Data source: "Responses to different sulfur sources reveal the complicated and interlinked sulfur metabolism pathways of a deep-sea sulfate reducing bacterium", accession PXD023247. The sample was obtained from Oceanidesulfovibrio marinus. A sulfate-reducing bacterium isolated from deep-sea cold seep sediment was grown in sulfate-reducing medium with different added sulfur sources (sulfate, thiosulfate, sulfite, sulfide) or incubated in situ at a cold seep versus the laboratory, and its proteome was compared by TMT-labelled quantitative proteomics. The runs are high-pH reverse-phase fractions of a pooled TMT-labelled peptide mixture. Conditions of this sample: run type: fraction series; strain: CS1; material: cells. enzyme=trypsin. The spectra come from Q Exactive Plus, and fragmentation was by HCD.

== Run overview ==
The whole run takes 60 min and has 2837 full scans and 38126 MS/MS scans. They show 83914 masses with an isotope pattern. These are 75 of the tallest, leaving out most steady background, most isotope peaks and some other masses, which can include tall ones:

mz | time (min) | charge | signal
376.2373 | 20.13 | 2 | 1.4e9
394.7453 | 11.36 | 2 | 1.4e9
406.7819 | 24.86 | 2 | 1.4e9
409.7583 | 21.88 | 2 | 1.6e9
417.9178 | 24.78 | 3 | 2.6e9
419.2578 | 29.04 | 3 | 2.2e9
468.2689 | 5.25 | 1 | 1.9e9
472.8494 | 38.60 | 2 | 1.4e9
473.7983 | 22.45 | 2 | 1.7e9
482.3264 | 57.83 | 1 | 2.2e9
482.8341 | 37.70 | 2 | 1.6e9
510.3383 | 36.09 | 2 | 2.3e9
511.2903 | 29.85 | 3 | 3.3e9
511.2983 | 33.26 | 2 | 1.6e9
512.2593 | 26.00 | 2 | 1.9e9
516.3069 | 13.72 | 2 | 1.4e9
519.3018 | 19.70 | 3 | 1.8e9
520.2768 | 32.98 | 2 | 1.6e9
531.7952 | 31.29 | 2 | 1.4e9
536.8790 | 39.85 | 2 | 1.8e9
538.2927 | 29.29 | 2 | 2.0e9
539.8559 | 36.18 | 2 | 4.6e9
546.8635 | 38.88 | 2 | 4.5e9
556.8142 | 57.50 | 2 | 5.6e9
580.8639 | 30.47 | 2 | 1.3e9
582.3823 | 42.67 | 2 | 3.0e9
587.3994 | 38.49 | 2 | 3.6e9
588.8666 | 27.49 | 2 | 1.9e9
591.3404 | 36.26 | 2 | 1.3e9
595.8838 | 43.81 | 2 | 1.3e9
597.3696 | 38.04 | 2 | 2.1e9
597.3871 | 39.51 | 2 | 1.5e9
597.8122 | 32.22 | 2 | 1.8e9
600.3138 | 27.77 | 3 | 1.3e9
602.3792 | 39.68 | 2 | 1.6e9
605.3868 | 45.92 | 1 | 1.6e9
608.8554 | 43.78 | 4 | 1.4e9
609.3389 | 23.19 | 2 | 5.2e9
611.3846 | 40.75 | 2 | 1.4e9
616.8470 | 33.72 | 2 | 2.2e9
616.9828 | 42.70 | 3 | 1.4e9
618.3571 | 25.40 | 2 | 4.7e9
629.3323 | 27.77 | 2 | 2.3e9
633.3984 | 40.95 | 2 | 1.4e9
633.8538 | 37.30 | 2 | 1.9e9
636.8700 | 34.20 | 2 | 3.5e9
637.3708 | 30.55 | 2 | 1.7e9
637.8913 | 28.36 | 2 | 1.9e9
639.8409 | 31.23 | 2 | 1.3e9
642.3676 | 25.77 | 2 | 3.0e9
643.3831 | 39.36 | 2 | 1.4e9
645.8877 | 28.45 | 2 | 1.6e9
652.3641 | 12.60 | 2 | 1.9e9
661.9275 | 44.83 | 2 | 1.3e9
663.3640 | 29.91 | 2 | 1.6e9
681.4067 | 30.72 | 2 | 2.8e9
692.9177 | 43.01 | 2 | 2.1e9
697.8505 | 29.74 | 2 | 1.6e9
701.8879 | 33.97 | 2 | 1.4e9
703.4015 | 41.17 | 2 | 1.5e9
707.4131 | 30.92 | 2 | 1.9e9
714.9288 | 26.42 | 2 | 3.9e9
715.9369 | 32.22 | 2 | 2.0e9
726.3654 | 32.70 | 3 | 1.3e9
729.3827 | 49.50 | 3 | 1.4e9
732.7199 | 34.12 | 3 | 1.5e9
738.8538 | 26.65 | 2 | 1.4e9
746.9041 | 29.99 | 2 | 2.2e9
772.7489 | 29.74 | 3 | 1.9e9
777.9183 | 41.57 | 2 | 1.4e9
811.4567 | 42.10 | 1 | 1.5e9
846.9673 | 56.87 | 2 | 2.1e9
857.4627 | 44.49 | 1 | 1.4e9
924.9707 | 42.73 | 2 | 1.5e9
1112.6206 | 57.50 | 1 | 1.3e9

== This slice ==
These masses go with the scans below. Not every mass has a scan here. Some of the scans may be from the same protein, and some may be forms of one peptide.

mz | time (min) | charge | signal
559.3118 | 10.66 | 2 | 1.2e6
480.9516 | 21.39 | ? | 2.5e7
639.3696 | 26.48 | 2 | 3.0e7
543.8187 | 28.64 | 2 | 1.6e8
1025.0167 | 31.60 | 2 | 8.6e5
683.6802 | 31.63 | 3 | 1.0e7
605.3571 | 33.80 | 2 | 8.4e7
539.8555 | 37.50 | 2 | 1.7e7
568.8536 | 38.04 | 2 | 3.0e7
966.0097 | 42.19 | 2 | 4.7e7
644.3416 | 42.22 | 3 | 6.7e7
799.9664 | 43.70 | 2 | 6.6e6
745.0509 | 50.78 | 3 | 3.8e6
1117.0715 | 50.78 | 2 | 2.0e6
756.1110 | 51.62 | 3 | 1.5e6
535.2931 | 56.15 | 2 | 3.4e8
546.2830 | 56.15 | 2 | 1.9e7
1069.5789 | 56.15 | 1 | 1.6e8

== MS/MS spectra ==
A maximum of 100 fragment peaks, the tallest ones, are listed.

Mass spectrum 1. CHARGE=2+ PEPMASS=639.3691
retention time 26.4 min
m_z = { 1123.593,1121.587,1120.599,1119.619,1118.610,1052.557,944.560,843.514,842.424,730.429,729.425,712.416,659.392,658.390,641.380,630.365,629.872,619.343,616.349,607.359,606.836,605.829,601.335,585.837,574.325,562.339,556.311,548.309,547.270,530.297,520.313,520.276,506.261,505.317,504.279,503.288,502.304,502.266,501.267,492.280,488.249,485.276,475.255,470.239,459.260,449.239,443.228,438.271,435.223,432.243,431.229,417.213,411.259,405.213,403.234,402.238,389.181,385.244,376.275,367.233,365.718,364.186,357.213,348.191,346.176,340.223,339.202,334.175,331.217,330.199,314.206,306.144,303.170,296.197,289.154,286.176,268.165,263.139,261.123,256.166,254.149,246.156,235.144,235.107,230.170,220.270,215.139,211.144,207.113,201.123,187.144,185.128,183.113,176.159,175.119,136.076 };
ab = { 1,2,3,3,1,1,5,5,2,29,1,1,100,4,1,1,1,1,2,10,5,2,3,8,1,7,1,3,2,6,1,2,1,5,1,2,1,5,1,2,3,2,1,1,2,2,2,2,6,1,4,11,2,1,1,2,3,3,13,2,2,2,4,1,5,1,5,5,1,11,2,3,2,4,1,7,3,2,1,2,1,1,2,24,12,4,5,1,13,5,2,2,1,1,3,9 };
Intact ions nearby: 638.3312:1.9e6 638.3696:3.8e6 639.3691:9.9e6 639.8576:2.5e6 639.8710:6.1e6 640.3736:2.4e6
Assigned peaks: 376.275 is y1 +K[TMT6plex] | 505.317 is y2 +E | 562.339 is y3 +G | 659.392 is y4 +P | 730.429 is y5 +A | 365.718 is y5^2 | 843.514 is y6 +L | 944.560 is y7 +T | 235.107 is b2 +AY | 334.175 is b3 +V | 435.223 is b4 +T | 548.309 is b5 +L | 619.343 is b6 +A | 641.380 is y4-H2O | 712.416 is y5-H2O | 417.213 is b4-H2O | 530.297 is b5-H2O | 601.335 is b6-H2O | 207.113 is a2 | 520.313 is a5 | 630.365 is precursor-H2O^2 | 183.113 is internal VT-H2O | 185.128 is internal LA | 187.144 is internal TL-CO | 201.123 is internal VT | 215.139 is internal TL | 235.144 is internal YV-CO | 263.139 is internal YV | 268.165 is internal TLA-H2O | 286.176 is internal TLA | 296.197 is internal VTL-H2O | 314.206 is internal VTL | 339.202 is internal LAPG | 346.176 is internal YVT-H2O | 364.186 is internal YVT | 385.244 is internal VTLA | 136.076 is imm(Y) | 230.170 is tag ion
Sequence: AYVTLAPGEK[TMT6plex] (secure)

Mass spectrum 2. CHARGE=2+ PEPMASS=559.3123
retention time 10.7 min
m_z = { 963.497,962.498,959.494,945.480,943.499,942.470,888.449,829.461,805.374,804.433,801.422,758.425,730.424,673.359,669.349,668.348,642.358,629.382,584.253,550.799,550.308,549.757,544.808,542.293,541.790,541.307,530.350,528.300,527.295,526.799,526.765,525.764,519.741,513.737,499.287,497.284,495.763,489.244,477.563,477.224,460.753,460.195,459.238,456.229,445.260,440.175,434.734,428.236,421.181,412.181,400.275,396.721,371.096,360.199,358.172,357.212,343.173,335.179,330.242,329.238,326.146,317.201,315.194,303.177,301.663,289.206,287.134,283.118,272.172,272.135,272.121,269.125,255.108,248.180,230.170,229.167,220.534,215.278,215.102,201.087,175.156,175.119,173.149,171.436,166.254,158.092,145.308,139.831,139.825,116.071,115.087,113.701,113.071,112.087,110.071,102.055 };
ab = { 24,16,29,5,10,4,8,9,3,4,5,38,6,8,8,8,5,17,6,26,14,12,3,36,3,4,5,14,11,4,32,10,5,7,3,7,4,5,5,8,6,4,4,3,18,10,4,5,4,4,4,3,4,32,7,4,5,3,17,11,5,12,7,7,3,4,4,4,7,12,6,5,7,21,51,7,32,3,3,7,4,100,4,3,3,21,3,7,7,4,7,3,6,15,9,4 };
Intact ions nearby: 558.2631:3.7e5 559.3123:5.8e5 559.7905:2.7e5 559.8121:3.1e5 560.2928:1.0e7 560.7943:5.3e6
Assigned peaks: 175.119 is y1 +R | 360.199 is y3 +AN | 489.244 is y4 +E | 673.359 is y6 +LA | 801.422 is y7 +Q | 317.201 is b1 +[TMT6plex]-S | 445.260 is b2 +Q | 629.382 is b4 +LA | 758.425 is b5 +E | 829.461 is b6 +A | 943.499 is b7 +N | 158.092 is y1-NH3 | 272.135 is y2-NH3 | 343.173 is y3-NH3 | 428.236 is b2-NH3 | 289.206 is a1 | 530.350 is a3 | 550.308 is precursor-H2O^2 | 550.799 is precursor-NH3^2 | 272.121 is internal AEA | 102.055 is imm(E) | 112.087 is imm(R-NH3) | 230.170 is tag ion
Sequence: [TMT6plex]-SQLAEANR (secure)

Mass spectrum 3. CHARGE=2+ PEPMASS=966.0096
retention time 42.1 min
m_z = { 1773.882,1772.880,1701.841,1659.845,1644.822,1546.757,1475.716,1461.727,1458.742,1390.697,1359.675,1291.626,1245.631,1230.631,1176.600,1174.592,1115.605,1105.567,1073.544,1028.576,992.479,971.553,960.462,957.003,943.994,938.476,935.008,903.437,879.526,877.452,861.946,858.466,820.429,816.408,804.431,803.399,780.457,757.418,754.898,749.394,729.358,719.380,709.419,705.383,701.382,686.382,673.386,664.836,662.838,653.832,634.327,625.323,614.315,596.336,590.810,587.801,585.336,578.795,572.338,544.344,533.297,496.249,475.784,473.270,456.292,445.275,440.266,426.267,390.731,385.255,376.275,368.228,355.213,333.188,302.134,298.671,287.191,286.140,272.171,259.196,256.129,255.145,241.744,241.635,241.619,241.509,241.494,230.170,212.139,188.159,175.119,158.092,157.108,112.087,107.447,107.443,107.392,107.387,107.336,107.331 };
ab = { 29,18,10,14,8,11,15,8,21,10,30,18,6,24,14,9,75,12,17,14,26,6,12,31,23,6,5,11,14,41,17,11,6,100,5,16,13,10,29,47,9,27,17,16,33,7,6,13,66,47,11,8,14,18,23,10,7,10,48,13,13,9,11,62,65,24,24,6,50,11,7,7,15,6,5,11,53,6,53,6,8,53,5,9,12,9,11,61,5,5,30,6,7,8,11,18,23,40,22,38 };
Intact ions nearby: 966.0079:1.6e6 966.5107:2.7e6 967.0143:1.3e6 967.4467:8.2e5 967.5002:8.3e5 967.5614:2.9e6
Assigned peaks: 175.119 is y1 +R | 272.171 is y2 +P | 385.255 is y3 +L | 456.292 is y4 +A | 585.336 is y5 +E | 686.382 is y6 +T | 757.418 is y7 +A | 858.466 is y8 +T | 971.553 is y9 +L | 1028.576 is y10 +G | 1115.605 is y11 +S | 1230.631 is y12 +D | 1359.675 is y13 +E | 1458.742 is y14 +V | 1644.822 is y15 +W | 287.191 is b1 +[TMT6plex]-G | 473.270 is b2 +W | 572.338 is b3 +V | 701.382 is b4 +E | 816.408 is b5 +D | 903.437 is b6 +S | 960.462 is b7 +G | 1073.544 is b8 +L | 1174.592 is b9 +T | 1245.631 is b10 +A | 1475.716 is b12 +TE | 1546.757 is b13 +A | 1659.845 is b14 +L | 157.108 is y1-H2O | 158.092 is y1-NH3 | 255.145 is y2-NH3 | 368.228 is y3-NH3 | 259.196 is a1 | 445.275 is a2 | 544.344 is a3 | 673.386 is a4 | 957.003 is precursor-H2O^2 | 302.134 is internal ATE | 112.087 is imm(R-NH3) | 230.170 is tag ion
Sequence: [TMT6plex]-GWVEDSGLTATEALPR (secure)

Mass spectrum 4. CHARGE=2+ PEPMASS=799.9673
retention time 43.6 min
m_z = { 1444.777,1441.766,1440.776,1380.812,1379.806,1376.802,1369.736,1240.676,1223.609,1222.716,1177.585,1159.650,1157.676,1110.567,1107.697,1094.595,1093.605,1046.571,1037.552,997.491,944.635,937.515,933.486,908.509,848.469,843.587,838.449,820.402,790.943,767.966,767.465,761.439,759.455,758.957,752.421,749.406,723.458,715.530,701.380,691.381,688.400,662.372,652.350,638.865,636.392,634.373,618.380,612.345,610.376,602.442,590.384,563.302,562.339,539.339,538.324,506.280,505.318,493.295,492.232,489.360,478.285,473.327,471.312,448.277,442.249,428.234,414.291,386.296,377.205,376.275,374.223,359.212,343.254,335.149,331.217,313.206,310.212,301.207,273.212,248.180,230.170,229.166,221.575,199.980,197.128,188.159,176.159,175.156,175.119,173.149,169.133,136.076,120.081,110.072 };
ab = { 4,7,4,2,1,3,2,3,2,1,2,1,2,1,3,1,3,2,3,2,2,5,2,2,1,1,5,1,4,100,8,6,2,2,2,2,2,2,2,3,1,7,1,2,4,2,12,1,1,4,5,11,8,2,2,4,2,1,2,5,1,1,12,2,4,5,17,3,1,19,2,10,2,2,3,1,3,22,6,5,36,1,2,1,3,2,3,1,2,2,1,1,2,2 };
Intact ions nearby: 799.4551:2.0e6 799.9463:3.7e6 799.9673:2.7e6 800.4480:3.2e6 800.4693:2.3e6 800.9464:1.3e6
Assigned peaks: 376.275 is y1 +K[TMT6plex] | 489.360 is y2 +L | 602.442 is y3 +L | 715.530 is y4 +I | 843.587 is y5 +Q | 944.635 is y6 +T | 1107.697 is y7 +Y | 1222.716 is y8 +D | 377.205 is b1 +[TMT6plex]-M[Oxidation] | 492.232 is b2 +D | 997.491 is b6 | 1110.567 is b7 +L | 428.234 is b2-CH4SO | 820.402 is b5-CH4SO | 933.486 is b6-CH4SO | 1046.571 is b7-CH4SO | 1159.650 is b8-CH4SO | 767.966 is precursor-CH4SO^2 | 136.076 is imm(Y) | 230.170 is tag ion
Sequence: [TMT6plex]-M[Oxidation]DYTQILLK[TMT6plex] (probable)

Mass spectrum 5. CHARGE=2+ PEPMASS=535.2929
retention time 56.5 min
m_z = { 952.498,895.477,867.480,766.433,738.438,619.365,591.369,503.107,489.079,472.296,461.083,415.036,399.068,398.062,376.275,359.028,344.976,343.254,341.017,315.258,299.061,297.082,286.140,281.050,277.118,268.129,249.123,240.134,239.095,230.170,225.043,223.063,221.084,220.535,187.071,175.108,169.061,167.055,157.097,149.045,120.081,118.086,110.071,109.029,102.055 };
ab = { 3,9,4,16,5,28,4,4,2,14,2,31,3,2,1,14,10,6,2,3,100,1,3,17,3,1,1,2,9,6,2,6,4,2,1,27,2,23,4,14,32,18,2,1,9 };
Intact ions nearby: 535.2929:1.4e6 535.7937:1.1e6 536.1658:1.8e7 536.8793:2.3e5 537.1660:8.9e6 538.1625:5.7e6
Assigned peaks: 118.086 is y1 +V | 175.108 is y2 +G | 343.254 is b1 +[TMT6plex]-I | 472.296 is b2 +E | 619.365 is b3 +F | 766.433 is b4 +F | 895.477 is b5 +E | 952.498 is b6 +G | 157.097 is y2-H2O | 286.140 is y3-H2O | 315.258 is a1 | 591.369 is a3 | 738.438 is a4 | 867.480 is a5 | 102.055 is imm(E) | 120.081 is imm(F) | 230.170 is tag ion
Sequence: [TMT6plex]-IEFFEGV (secure)

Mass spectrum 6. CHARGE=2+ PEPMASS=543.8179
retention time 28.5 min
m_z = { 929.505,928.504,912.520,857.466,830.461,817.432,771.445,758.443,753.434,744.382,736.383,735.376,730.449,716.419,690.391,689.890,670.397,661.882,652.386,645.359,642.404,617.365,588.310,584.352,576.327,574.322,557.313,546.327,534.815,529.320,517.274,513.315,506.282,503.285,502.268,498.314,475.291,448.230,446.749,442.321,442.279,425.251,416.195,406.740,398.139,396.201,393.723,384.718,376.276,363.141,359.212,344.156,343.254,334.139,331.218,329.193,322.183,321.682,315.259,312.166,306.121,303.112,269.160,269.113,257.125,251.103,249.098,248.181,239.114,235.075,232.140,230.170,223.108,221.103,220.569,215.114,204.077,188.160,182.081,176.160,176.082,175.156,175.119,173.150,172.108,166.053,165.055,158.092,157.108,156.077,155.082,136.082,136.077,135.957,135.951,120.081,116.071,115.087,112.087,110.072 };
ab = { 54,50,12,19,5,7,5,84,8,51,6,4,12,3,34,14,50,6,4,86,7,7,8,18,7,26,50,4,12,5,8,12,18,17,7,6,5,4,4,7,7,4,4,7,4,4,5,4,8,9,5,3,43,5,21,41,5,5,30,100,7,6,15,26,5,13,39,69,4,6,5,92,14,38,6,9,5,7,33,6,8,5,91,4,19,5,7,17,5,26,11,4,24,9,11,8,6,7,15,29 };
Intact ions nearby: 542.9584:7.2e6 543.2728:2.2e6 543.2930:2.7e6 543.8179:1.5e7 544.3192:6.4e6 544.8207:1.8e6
Assigned peaks: 175.119 is y1 +R | 232.140 is y2 +G | 329.193 is y3 +P | 442.279 is y4 +L | 513.315 is y5 +A | 584.352 is y6 +A | 744.382 is y7 +C[Carbamidomethyl] | 343.254 is b1 +[TMT6plex]-L | 503.285 is b2 +C[Carbamidomethyl] | 574.322 is b3 +A | 645.359 is b4 +A | 758.443 is b5 +L | 912.520 is b7 +PG | 157.108 is y1-H2O | 158.092 is y1-NH3 | 215.114 is y2-NH3 | 312.166 is y3-NH3 | 425.251 is y4-NH3 | 315.259 is a1 | 475.291 is a2 | 546.327 is a3 | 617.365 is a4 | 730.449 is a5 | 534.815 is precursor-H2O^2 | 303.112 is internal C[Carbamidomethyl]AA | 416.195 is internal C[Carbamidomethyl]AAL | 112.087 is imm(R-NH3) | 230.170 is tag ion
Sequence: [TMT6plex]-LC[Carbamidomethyl]AALPGR (secure)

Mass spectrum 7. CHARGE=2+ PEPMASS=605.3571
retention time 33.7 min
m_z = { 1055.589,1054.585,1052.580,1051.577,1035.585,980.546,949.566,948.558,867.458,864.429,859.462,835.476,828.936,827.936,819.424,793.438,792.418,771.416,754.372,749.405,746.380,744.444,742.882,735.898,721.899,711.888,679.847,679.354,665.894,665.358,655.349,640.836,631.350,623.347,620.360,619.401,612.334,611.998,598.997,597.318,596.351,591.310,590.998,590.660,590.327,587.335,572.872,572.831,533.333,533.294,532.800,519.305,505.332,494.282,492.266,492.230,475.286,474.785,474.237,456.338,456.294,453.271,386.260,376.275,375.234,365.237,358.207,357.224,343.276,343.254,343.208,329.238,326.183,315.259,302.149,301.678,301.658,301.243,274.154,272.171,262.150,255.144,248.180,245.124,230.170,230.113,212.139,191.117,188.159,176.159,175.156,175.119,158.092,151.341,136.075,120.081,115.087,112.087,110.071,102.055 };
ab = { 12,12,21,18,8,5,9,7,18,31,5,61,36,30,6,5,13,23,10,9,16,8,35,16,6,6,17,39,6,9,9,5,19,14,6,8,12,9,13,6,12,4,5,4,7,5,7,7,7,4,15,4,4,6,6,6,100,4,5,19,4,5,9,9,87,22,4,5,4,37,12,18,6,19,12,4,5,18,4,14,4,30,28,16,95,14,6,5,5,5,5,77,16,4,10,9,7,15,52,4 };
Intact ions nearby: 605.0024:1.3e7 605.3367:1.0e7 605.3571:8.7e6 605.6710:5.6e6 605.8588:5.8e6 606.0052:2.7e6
Assigned peaks: 175.119 is y1 +R | 262.150 is y2 +S | 375.234 is y3 +I | 591.310 is y5 +TD | 754.372 is y6 +Y | 867.458 is y7 +I | 343.254 is b1 +[TMT6plex]-I | 456.338 is b2 +I | 619.401 is b3 +Y | 835.476 is b5 +TD | 948.558 is b6 +I | 1035.585 is b7 +S | 158.092 is y1-NH3 | 245.124 is y2-NH3 | 357.224 is y3-H2O | 358.207 is y3-NH3 | 315.259 is a1 | 596.351 is precursor-H2O^2 | 112.087 is imm(R-NH3) | 136.075 is imm(Y) | 230.170 is tag ion
Sequence: [TMT6plex]-IIYTDISR (secure)

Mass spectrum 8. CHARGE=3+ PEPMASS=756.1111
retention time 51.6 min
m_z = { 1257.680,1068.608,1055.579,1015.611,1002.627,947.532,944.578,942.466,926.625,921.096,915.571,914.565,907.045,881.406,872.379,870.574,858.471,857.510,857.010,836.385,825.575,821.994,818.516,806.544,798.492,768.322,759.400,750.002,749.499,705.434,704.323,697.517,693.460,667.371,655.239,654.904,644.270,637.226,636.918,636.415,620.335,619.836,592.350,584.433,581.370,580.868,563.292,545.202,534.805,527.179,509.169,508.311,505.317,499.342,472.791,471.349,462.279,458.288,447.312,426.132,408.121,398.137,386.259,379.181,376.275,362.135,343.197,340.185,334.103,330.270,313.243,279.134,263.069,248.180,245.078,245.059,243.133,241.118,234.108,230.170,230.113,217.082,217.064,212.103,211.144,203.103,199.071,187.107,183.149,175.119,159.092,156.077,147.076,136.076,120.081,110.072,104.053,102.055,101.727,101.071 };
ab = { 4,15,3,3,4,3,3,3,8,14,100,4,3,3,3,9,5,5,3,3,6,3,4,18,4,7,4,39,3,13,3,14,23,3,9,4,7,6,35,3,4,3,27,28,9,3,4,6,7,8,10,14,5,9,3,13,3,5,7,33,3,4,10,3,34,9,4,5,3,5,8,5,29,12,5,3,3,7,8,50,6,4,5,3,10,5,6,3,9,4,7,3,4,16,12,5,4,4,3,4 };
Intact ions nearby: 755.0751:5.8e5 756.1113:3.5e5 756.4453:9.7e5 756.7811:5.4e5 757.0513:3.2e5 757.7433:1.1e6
Assigned peaks: 376.275 is y1 +K[TMT6plex] | 505.317 is y2 +E | 592.350 is y3 +S | 705.434 is y4 +I | 818.516 is y5 +L | 915.571 is y6 +P | 458.288 is y6^2 | 636.918 is y7^2 +K[TMT6plex] | 693.460 is y8^2 +L | 750.002 is y9^2 +L | 806.544 is y10^2 +I | 870.574 is y11^2 +Q | 921.096 is y12^2 +T | 1002.627 is y13^2 +Y | 263.069 is b2 +M[Oxidation]D | 426.132 is b3 +Y | 527.179 is b4 +T | 655.239 is b5 +Q | 768.322 is b6 +I | 881.406 is b7 +L | 199.071 is b2-CH4SO | 245.059 is b2-H2O | 362.135 is b3-CH4SO | 408.121 is b3-H2O | 509.169 is b4-H2O | 637.226 is b5-H2O | 704.323 is b6-CH4SO | 667.371 is b9-H2O^2 | 398.137 is a3 | 183.149 is internal PL-CO | 211.144 is internal PL | 212.103 is internal TQ-H2O | 217.082 is internal SE | 230.113 is internal TQ | 343.197 is internal TQI | 471.349 is internal LK[TMT6plex] | 584.433 is internal LLK[TMT6plex] | 697.517 is internal ILLK[TMT6plex] | 101.071 is imm(Q) | 102.055 is imm(E) | 104.053 is imm(M) | 136.076 is imm(Y) | 230.170 is tag ion
Sequence: M[Oxidation]DYTQILLK[TMT6plex]PLISEK[TMT6plex] (secure)

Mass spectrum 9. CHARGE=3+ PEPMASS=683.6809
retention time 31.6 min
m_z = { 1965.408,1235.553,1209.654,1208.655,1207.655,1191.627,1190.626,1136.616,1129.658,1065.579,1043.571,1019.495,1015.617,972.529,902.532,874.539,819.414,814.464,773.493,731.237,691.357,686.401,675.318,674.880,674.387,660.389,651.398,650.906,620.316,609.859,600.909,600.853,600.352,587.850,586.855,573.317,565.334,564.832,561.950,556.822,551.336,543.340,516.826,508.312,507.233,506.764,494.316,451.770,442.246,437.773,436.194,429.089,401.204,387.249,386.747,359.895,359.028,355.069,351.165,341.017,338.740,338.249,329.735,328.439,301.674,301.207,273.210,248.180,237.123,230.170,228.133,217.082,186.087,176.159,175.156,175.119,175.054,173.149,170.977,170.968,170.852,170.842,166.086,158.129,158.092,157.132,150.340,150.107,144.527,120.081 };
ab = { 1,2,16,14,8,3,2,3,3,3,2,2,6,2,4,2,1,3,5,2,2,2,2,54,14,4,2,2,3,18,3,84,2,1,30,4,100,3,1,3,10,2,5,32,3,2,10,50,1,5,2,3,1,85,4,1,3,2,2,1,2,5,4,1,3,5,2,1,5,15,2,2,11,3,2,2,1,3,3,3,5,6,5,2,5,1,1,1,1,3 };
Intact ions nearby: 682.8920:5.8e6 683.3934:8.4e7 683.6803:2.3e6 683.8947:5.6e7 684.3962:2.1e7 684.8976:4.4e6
Assigned peaks: 175.119 is y1 +R | 436.194 is y3 +TC[Carbamidomethyl] | 507.233 is y4 +A | 620.316 is y5 +L | 691.357 is y6 +A | 819.414 is y7 +Q | 1019.495 is y9 +AE | 1235.553 is y11 +SE | 573.317 is b3 +[TMT6plex]-QSQ | 686.401 is b4 +I | 814.464 is b5 +Q | 158.092 is y1-NH3 | 401.204 is y7-H2O^2 | 230.170 is tag ion
Sequence: [TMT6plex]-QSQIQSEAEQALATC[Carbamidomethyl]R (probable)

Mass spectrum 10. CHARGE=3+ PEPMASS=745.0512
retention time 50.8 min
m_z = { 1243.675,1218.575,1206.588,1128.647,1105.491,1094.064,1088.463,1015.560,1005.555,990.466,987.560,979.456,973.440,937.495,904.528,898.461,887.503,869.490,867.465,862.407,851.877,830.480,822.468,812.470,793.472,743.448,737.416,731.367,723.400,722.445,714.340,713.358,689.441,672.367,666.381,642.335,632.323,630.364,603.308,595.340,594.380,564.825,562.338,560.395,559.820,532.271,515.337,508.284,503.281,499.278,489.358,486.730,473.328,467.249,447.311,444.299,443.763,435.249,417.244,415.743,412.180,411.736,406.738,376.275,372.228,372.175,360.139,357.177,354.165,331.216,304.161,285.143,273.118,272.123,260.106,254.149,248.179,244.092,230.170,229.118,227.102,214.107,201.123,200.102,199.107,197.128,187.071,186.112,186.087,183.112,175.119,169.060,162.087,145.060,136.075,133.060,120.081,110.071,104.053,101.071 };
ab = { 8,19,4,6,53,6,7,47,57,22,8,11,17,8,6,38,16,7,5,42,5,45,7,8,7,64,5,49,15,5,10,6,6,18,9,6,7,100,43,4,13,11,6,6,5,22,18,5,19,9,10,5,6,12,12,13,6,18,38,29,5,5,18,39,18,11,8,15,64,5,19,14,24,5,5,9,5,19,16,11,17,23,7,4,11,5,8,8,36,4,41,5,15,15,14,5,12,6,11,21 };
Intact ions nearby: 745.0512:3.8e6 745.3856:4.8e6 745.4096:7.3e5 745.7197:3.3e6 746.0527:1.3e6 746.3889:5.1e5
Assigned peaks: 175.119 is y1 +R | 304.161 is y2 +E | 417.244 is y3 +L | 532.271 is y4 +D | 603.308 is y5 +A | 731.367 is y6 +Q | 862.407 is y7 +M | 990.466 is y8 +Q | 1105.491 is y9 +D | 1218.575 is y10 +L | 331.216 is b1 +[TMT6plex]-T | 444.299 is b2 +I | 515.337 is b3 +A | 630.364 is b4 +D | 743.448 is b5 +L | 830.480 is b6 +S | 887.503 is b7 +G | 1015.560 is b8 +Q | 1128.647 is b9 +L | 1243.675 is b10 +D | 713.358 is y6-H2O | 714.340 is y6-NH3 | 973.440 is y8-NH3 | 486.730 is y8-H2O^2 | 1088.463 is y9-NH3 | 812.470 is b6-H2O | 869.490 is b7-H2O | 987.560 is a8 | 145.060 is internal SG | 183.112 is internal LS-H2O | 186.087 is internal GQ | 187.071 is internal AD | 200.102 is internal QA | 201.123 is internal LS | 229.118 is internal DL | 244.092 is internal DQ | 260.106 is internal QM | 273.118 is internal SGQ | 357.177 is internal QLD | 101.071 is imm(Q) | 104.053 is imm(M) | 230.170 is tag ion
Sequence: [TMT6plex]-TIADLSGQLDQMQADLER (secure)

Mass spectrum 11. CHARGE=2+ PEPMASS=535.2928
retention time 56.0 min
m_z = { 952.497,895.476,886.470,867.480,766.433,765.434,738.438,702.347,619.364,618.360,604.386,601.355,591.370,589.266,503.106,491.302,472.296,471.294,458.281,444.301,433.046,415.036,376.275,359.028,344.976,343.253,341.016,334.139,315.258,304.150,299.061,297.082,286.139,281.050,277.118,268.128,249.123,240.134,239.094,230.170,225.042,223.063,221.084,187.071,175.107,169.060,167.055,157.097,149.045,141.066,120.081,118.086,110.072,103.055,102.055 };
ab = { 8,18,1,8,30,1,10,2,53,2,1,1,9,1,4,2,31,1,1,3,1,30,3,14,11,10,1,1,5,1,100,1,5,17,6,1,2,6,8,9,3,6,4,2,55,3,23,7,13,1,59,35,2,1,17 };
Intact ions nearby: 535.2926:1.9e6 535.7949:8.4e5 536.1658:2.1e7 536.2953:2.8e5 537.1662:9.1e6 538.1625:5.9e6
Same precursor as scan 5. Shared peaks include scan 5's b1, b2, b3, b4, b5, b6, y1 and y2.
Assigned peaks: 118.086 is y1 +V | 175.107 is y2 +G | 304.150 is y3 +E | 343.253 is b1 +[TMT6plex]-I | 472.296 is b2 +E | 619.364 is b3 +F | 766.433 is b4 +F | 895.476 is b5 +E | 952.497 is b6 +G | 157.097 is y2-H2O | 286.139 is y3-H2O | 601.355 is b3-H2O | 315.258 is a1 | 444.301 is a2 | 591.370 is a3 | 738.438 is a4 | 867.480 is a5 | 169.060 is internal EG-H2O | 187.071 is internal EG | 249.123 is internal EF-CO | 277.118 is internal EF | 334.139 is internal FEG | 102.055 is imm(E) | 120.081 is imm(F) | 230.170 is tag ion
Sequence: [TMT6plex]-IEFFEGV (secure)

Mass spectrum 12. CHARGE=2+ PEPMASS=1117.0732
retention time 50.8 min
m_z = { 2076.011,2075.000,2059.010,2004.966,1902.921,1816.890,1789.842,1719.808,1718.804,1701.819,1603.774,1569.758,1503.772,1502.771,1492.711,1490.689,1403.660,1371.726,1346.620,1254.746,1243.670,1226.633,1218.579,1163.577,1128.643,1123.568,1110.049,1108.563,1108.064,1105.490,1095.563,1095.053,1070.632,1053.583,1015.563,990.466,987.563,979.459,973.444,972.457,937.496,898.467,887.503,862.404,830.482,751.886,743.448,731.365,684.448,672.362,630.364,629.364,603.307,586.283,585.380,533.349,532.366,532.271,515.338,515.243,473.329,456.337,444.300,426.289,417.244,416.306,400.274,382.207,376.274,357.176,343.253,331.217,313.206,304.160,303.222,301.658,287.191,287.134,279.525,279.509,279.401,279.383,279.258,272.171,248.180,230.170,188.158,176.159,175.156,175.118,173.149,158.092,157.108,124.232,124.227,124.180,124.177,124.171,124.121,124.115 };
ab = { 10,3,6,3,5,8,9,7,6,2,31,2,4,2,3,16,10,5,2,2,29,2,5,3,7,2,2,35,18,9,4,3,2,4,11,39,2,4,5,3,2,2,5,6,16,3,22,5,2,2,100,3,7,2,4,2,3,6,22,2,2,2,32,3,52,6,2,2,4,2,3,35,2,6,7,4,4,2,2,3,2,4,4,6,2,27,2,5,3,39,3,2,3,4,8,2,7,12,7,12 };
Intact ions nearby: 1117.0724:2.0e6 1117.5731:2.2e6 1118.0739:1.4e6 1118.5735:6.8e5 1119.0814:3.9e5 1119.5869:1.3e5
Same neutral mass as scan 10, at another charge and at about the same time. Shared peaks include scan 10's y3, y4, y5, y6, y7, y8, y9 and y10.
Assigned peaks: 175.118 is y1 +R | 304.160 is y2 +E | 417.244 is y3 +L | 532.271 is y4 +D | 603.307 is y5 +A | 731.365 is y6 +Q | 862.404 is y7 +M | 990.466 is y8 +Q | 1105.490 is y9 +D | 1218.579 is y10 +L | 1403.660 is y12 +GQ | 1490.689 is y13 +S | 1603.774 is y14 +L | 1718.804 is y15 +D | 1789.842 is y16 +A | 1902.921 is y17 +I | 331.217 is b1 +[TMT6plex]-T | 444.300 is b2 +I | 515.338 is b3 +A | 630.364 is b4 +D | 743.448 is b5 +L | 830.482 is b6 +S | 887.503 is b7 +G | 1015.563 is b8 +Q | 1128.643 is b9 +L | 1243.670 is b10 +D | 1371.726 is b11 +Q | 1502.771 is b12 +M | 1816.890 is b15 +QAD | 2059.010 is b17 +LE | 157.108 is y1-H2O | 158.092 is y1-NH3 | 287.134 is y2-NH3 | 515.243 is y4-NH3 | 586.283 is y5-NH3 | 972.457 is y8-H2O | 973.444 is y8-NH3 | 426.289 is b2-H2O | 1226.633 is b10-NH3 | 303.222 is a1 | 416.306 is a2 | 987.563 is a8 | 1108.064 is precursor-H2O^2 | 1108.563 is precursor-NH3^2 | 357.176 is internal QLD | 230.170 is tag ion | 1503.772 is b12 M+1 | 1719.808 is y15 M+1
Sequence: [TMT6plex]-TIADLSGQLDQMQADLER (secure)

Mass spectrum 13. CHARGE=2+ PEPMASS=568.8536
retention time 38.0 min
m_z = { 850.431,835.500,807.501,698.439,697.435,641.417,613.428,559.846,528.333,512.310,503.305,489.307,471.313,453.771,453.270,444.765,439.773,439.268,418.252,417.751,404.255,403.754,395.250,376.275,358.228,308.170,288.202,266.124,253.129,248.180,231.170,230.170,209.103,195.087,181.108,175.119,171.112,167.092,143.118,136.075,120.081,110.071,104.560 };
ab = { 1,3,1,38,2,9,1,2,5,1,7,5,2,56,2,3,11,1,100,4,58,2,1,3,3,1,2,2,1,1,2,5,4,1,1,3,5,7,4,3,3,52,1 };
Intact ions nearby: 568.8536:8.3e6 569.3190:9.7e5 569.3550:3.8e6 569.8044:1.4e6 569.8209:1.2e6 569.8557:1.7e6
Assigned peaks: none made
Sequence: not identified

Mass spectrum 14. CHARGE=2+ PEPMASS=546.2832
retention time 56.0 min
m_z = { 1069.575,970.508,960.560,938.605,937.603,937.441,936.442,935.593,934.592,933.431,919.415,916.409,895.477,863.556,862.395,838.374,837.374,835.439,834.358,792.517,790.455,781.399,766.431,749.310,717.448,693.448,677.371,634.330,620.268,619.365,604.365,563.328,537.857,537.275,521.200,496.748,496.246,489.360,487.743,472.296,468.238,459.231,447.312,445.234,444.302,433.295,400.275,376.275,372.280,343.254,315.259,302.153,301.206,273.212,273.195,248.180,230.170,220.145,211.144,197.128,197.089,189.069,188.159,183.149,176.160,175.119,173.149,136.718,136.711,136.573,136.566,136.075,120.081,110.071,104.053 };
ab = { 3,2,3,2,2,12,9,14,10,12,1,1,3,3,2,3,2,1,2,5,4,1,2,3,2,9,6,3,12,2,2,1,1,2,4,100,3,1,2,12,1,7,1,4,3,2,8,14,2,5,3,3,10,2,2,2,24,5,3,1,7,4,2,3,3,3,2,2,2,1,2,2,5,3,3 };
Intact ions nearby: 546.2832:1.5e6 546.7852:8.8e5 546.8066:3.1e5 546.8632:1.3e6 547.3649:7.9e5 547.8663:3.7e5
Assigned peaks: none made
Sequence: unidentified

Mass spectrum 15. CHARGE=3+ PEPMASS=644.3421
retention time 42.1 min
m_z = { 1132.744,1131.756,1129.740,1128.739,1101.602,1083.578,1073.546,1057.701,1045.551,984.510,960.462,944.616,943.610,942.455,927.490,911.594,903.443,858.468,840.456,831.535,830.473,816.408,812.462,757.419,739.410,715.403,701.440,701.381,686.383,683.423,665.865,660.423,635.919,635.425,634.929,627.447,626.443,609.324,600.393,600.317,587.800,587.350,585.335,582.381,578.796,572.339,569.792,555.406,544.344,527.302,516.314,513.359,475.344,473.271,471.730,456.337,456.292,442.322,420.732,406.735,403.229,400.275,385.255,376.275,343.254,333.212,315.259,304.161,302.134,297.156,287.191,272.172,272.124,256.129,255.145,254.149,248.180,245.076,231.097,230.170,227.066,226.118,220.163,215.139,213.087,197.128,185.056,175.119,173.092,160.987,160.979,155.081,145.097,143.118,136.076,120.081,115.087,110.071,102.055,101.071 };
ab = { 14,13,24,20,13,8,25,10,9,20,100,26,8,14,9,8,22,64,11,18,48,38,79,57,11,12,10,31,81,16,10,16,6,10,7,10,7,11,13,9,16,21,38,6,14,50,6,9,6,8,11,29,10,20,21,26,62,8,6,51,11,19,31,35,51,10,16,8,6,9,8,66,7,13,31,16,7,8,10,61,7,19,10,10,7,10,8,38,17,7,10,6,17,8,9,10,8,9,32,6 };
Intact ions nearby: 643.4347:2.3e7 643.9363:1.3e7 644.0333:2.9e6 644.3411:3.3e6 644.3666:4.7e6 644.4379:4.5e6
The same neutral mass as scan 3, at another charge and at about the same time. The peaks in common include that scan's y1, y2, y3, y4, y5, y6, y7 and y8.
Assigned peaks: 175.119 is y1 +R | 272.172 is y2 +P | 385.255 is y3 +L | 456.292 is y4 +A | 585.335 is y5 +E | 686.383 is y6 +T | 757.419 is y7 +A | 858.468 is y8 +T | 287.191 is b1 +[TMT6plex]-G | 473.271 is b2 +W | 572.339 is b3 +V | 701.381 is b4 +E | 816.408 is b5 +D | 903.443 is b6 +S | 960.462 is b7 +G | 1073.546 is b8 +L | 255.145 is y2-NH3 | 739.410 is y7-H2O | 840.456 is y8-H2O | 420.732 is y8-H2O^2 | 942.455 is b7-H2O | 544.344 is a3 | 1045.551 is a8 | 145.097 is internal TA-CO | 155.081 is internal TA-H2O | 173.092 is internal TA | 197.128 is internal LT-H2O | 213.087 is internal TE-H2O | 215.139 is internal LT | 227.066 is internal ED-H2O | 231.097 is internal TE | 245.076 is internal ED | 302.134 is internal ATE | 102.055 is imm(E) | 230.170 is tag ion
Sequence: [TMT6plex]-GWVEDSGLTATEALPR (secure)

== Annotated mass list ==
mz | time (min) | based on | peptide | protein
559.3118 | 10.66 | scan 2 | [TMT6plex]-SQLAEANR | OmpA-like domain-containing protein (A0ABX6NLI8)
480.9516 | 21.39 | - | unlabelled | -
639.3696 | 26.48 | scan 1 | AYVTLAPGEK[TMT6plex] | rplW
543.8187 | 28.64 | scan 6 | [TMT6plex]-LC[Carbamidomethyl]AALPGR | hisA
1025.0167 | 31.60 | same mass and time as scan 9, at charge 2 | [TMT6plex]-QSQIQSEAEQALATC[Carbamidomethyl]R | OmpA-like domain-containing protein (A0ABX6NLI8)
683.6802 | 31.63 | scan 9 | [TMT6plex]-QSQIQSEAEQALATC[Carbamidomethyl]R | OmpA-like domain-containing protein (A0ABX6NLI8)
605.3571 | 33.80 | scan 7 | [TMT6plex]-IIYTDISR | hisA
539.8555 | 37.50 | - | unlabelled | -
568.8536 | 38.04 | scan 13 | unlabelled | -
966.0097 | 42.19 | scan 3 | [TMT6plex]-GWVEDSGLTATEALPR | hisA
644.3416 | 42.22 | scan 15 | [TMT6plex]-GWVEDSGLTATEALPR | hisA
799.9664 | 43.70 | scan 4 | [TMT6plex]-M[Oxidation]DYTQILLK[TMT6plex] | rplW
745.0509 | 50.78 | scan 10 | [TMT6plex]-TIADLSGQLDQMQADLER | OmpA-like domain-containing protein (A0ABX6NLI8)
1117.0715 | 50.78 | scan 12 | [TMT6plex]-TIADLSGQLDQMQADLER | OmpA-like domain-containing protein (A0ABX6NLI8)
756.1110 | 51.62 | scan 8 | M[Oxidation]DYTQILLK[TMT6plex]PLISEK[TMT6plex] | rplW
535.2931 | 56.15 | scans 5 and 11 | [TMT6plex]-IEFFEGV | rplW
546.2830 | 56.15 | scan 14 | unlabelled | -
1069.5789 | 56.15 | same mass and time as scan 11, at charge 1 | [TMT6plex]-IEFFEGV | rplW

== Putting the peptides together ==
- Scans 1, 4, 5, 8 and 11: 4 peptides of Large ribosomal subunit protein uL23 (rplW, A0A6P1ZCS1). These scans cover residues 1-15 and 80-96 of its 96 residues.
- Scans 2, 9, 10 and 12: 3 peptides of OmpA-like domain-containing protein (E8L03_17155, A0ABX6NLI8). These scans cover residues 37-62 and 85-100 of its 420 residues.
- Scans 3, 6, 7 and 15: 3 peptides of 1-(5-phosphoribosyl)-5-[(5-phosphoribosylamino)methylideneamino] imidazole-4-carboxamide isomerase (hisA, A0A6P1ZFK2). These scans cover residues 120-127, 143-158 and 167-174 of its 247 residues.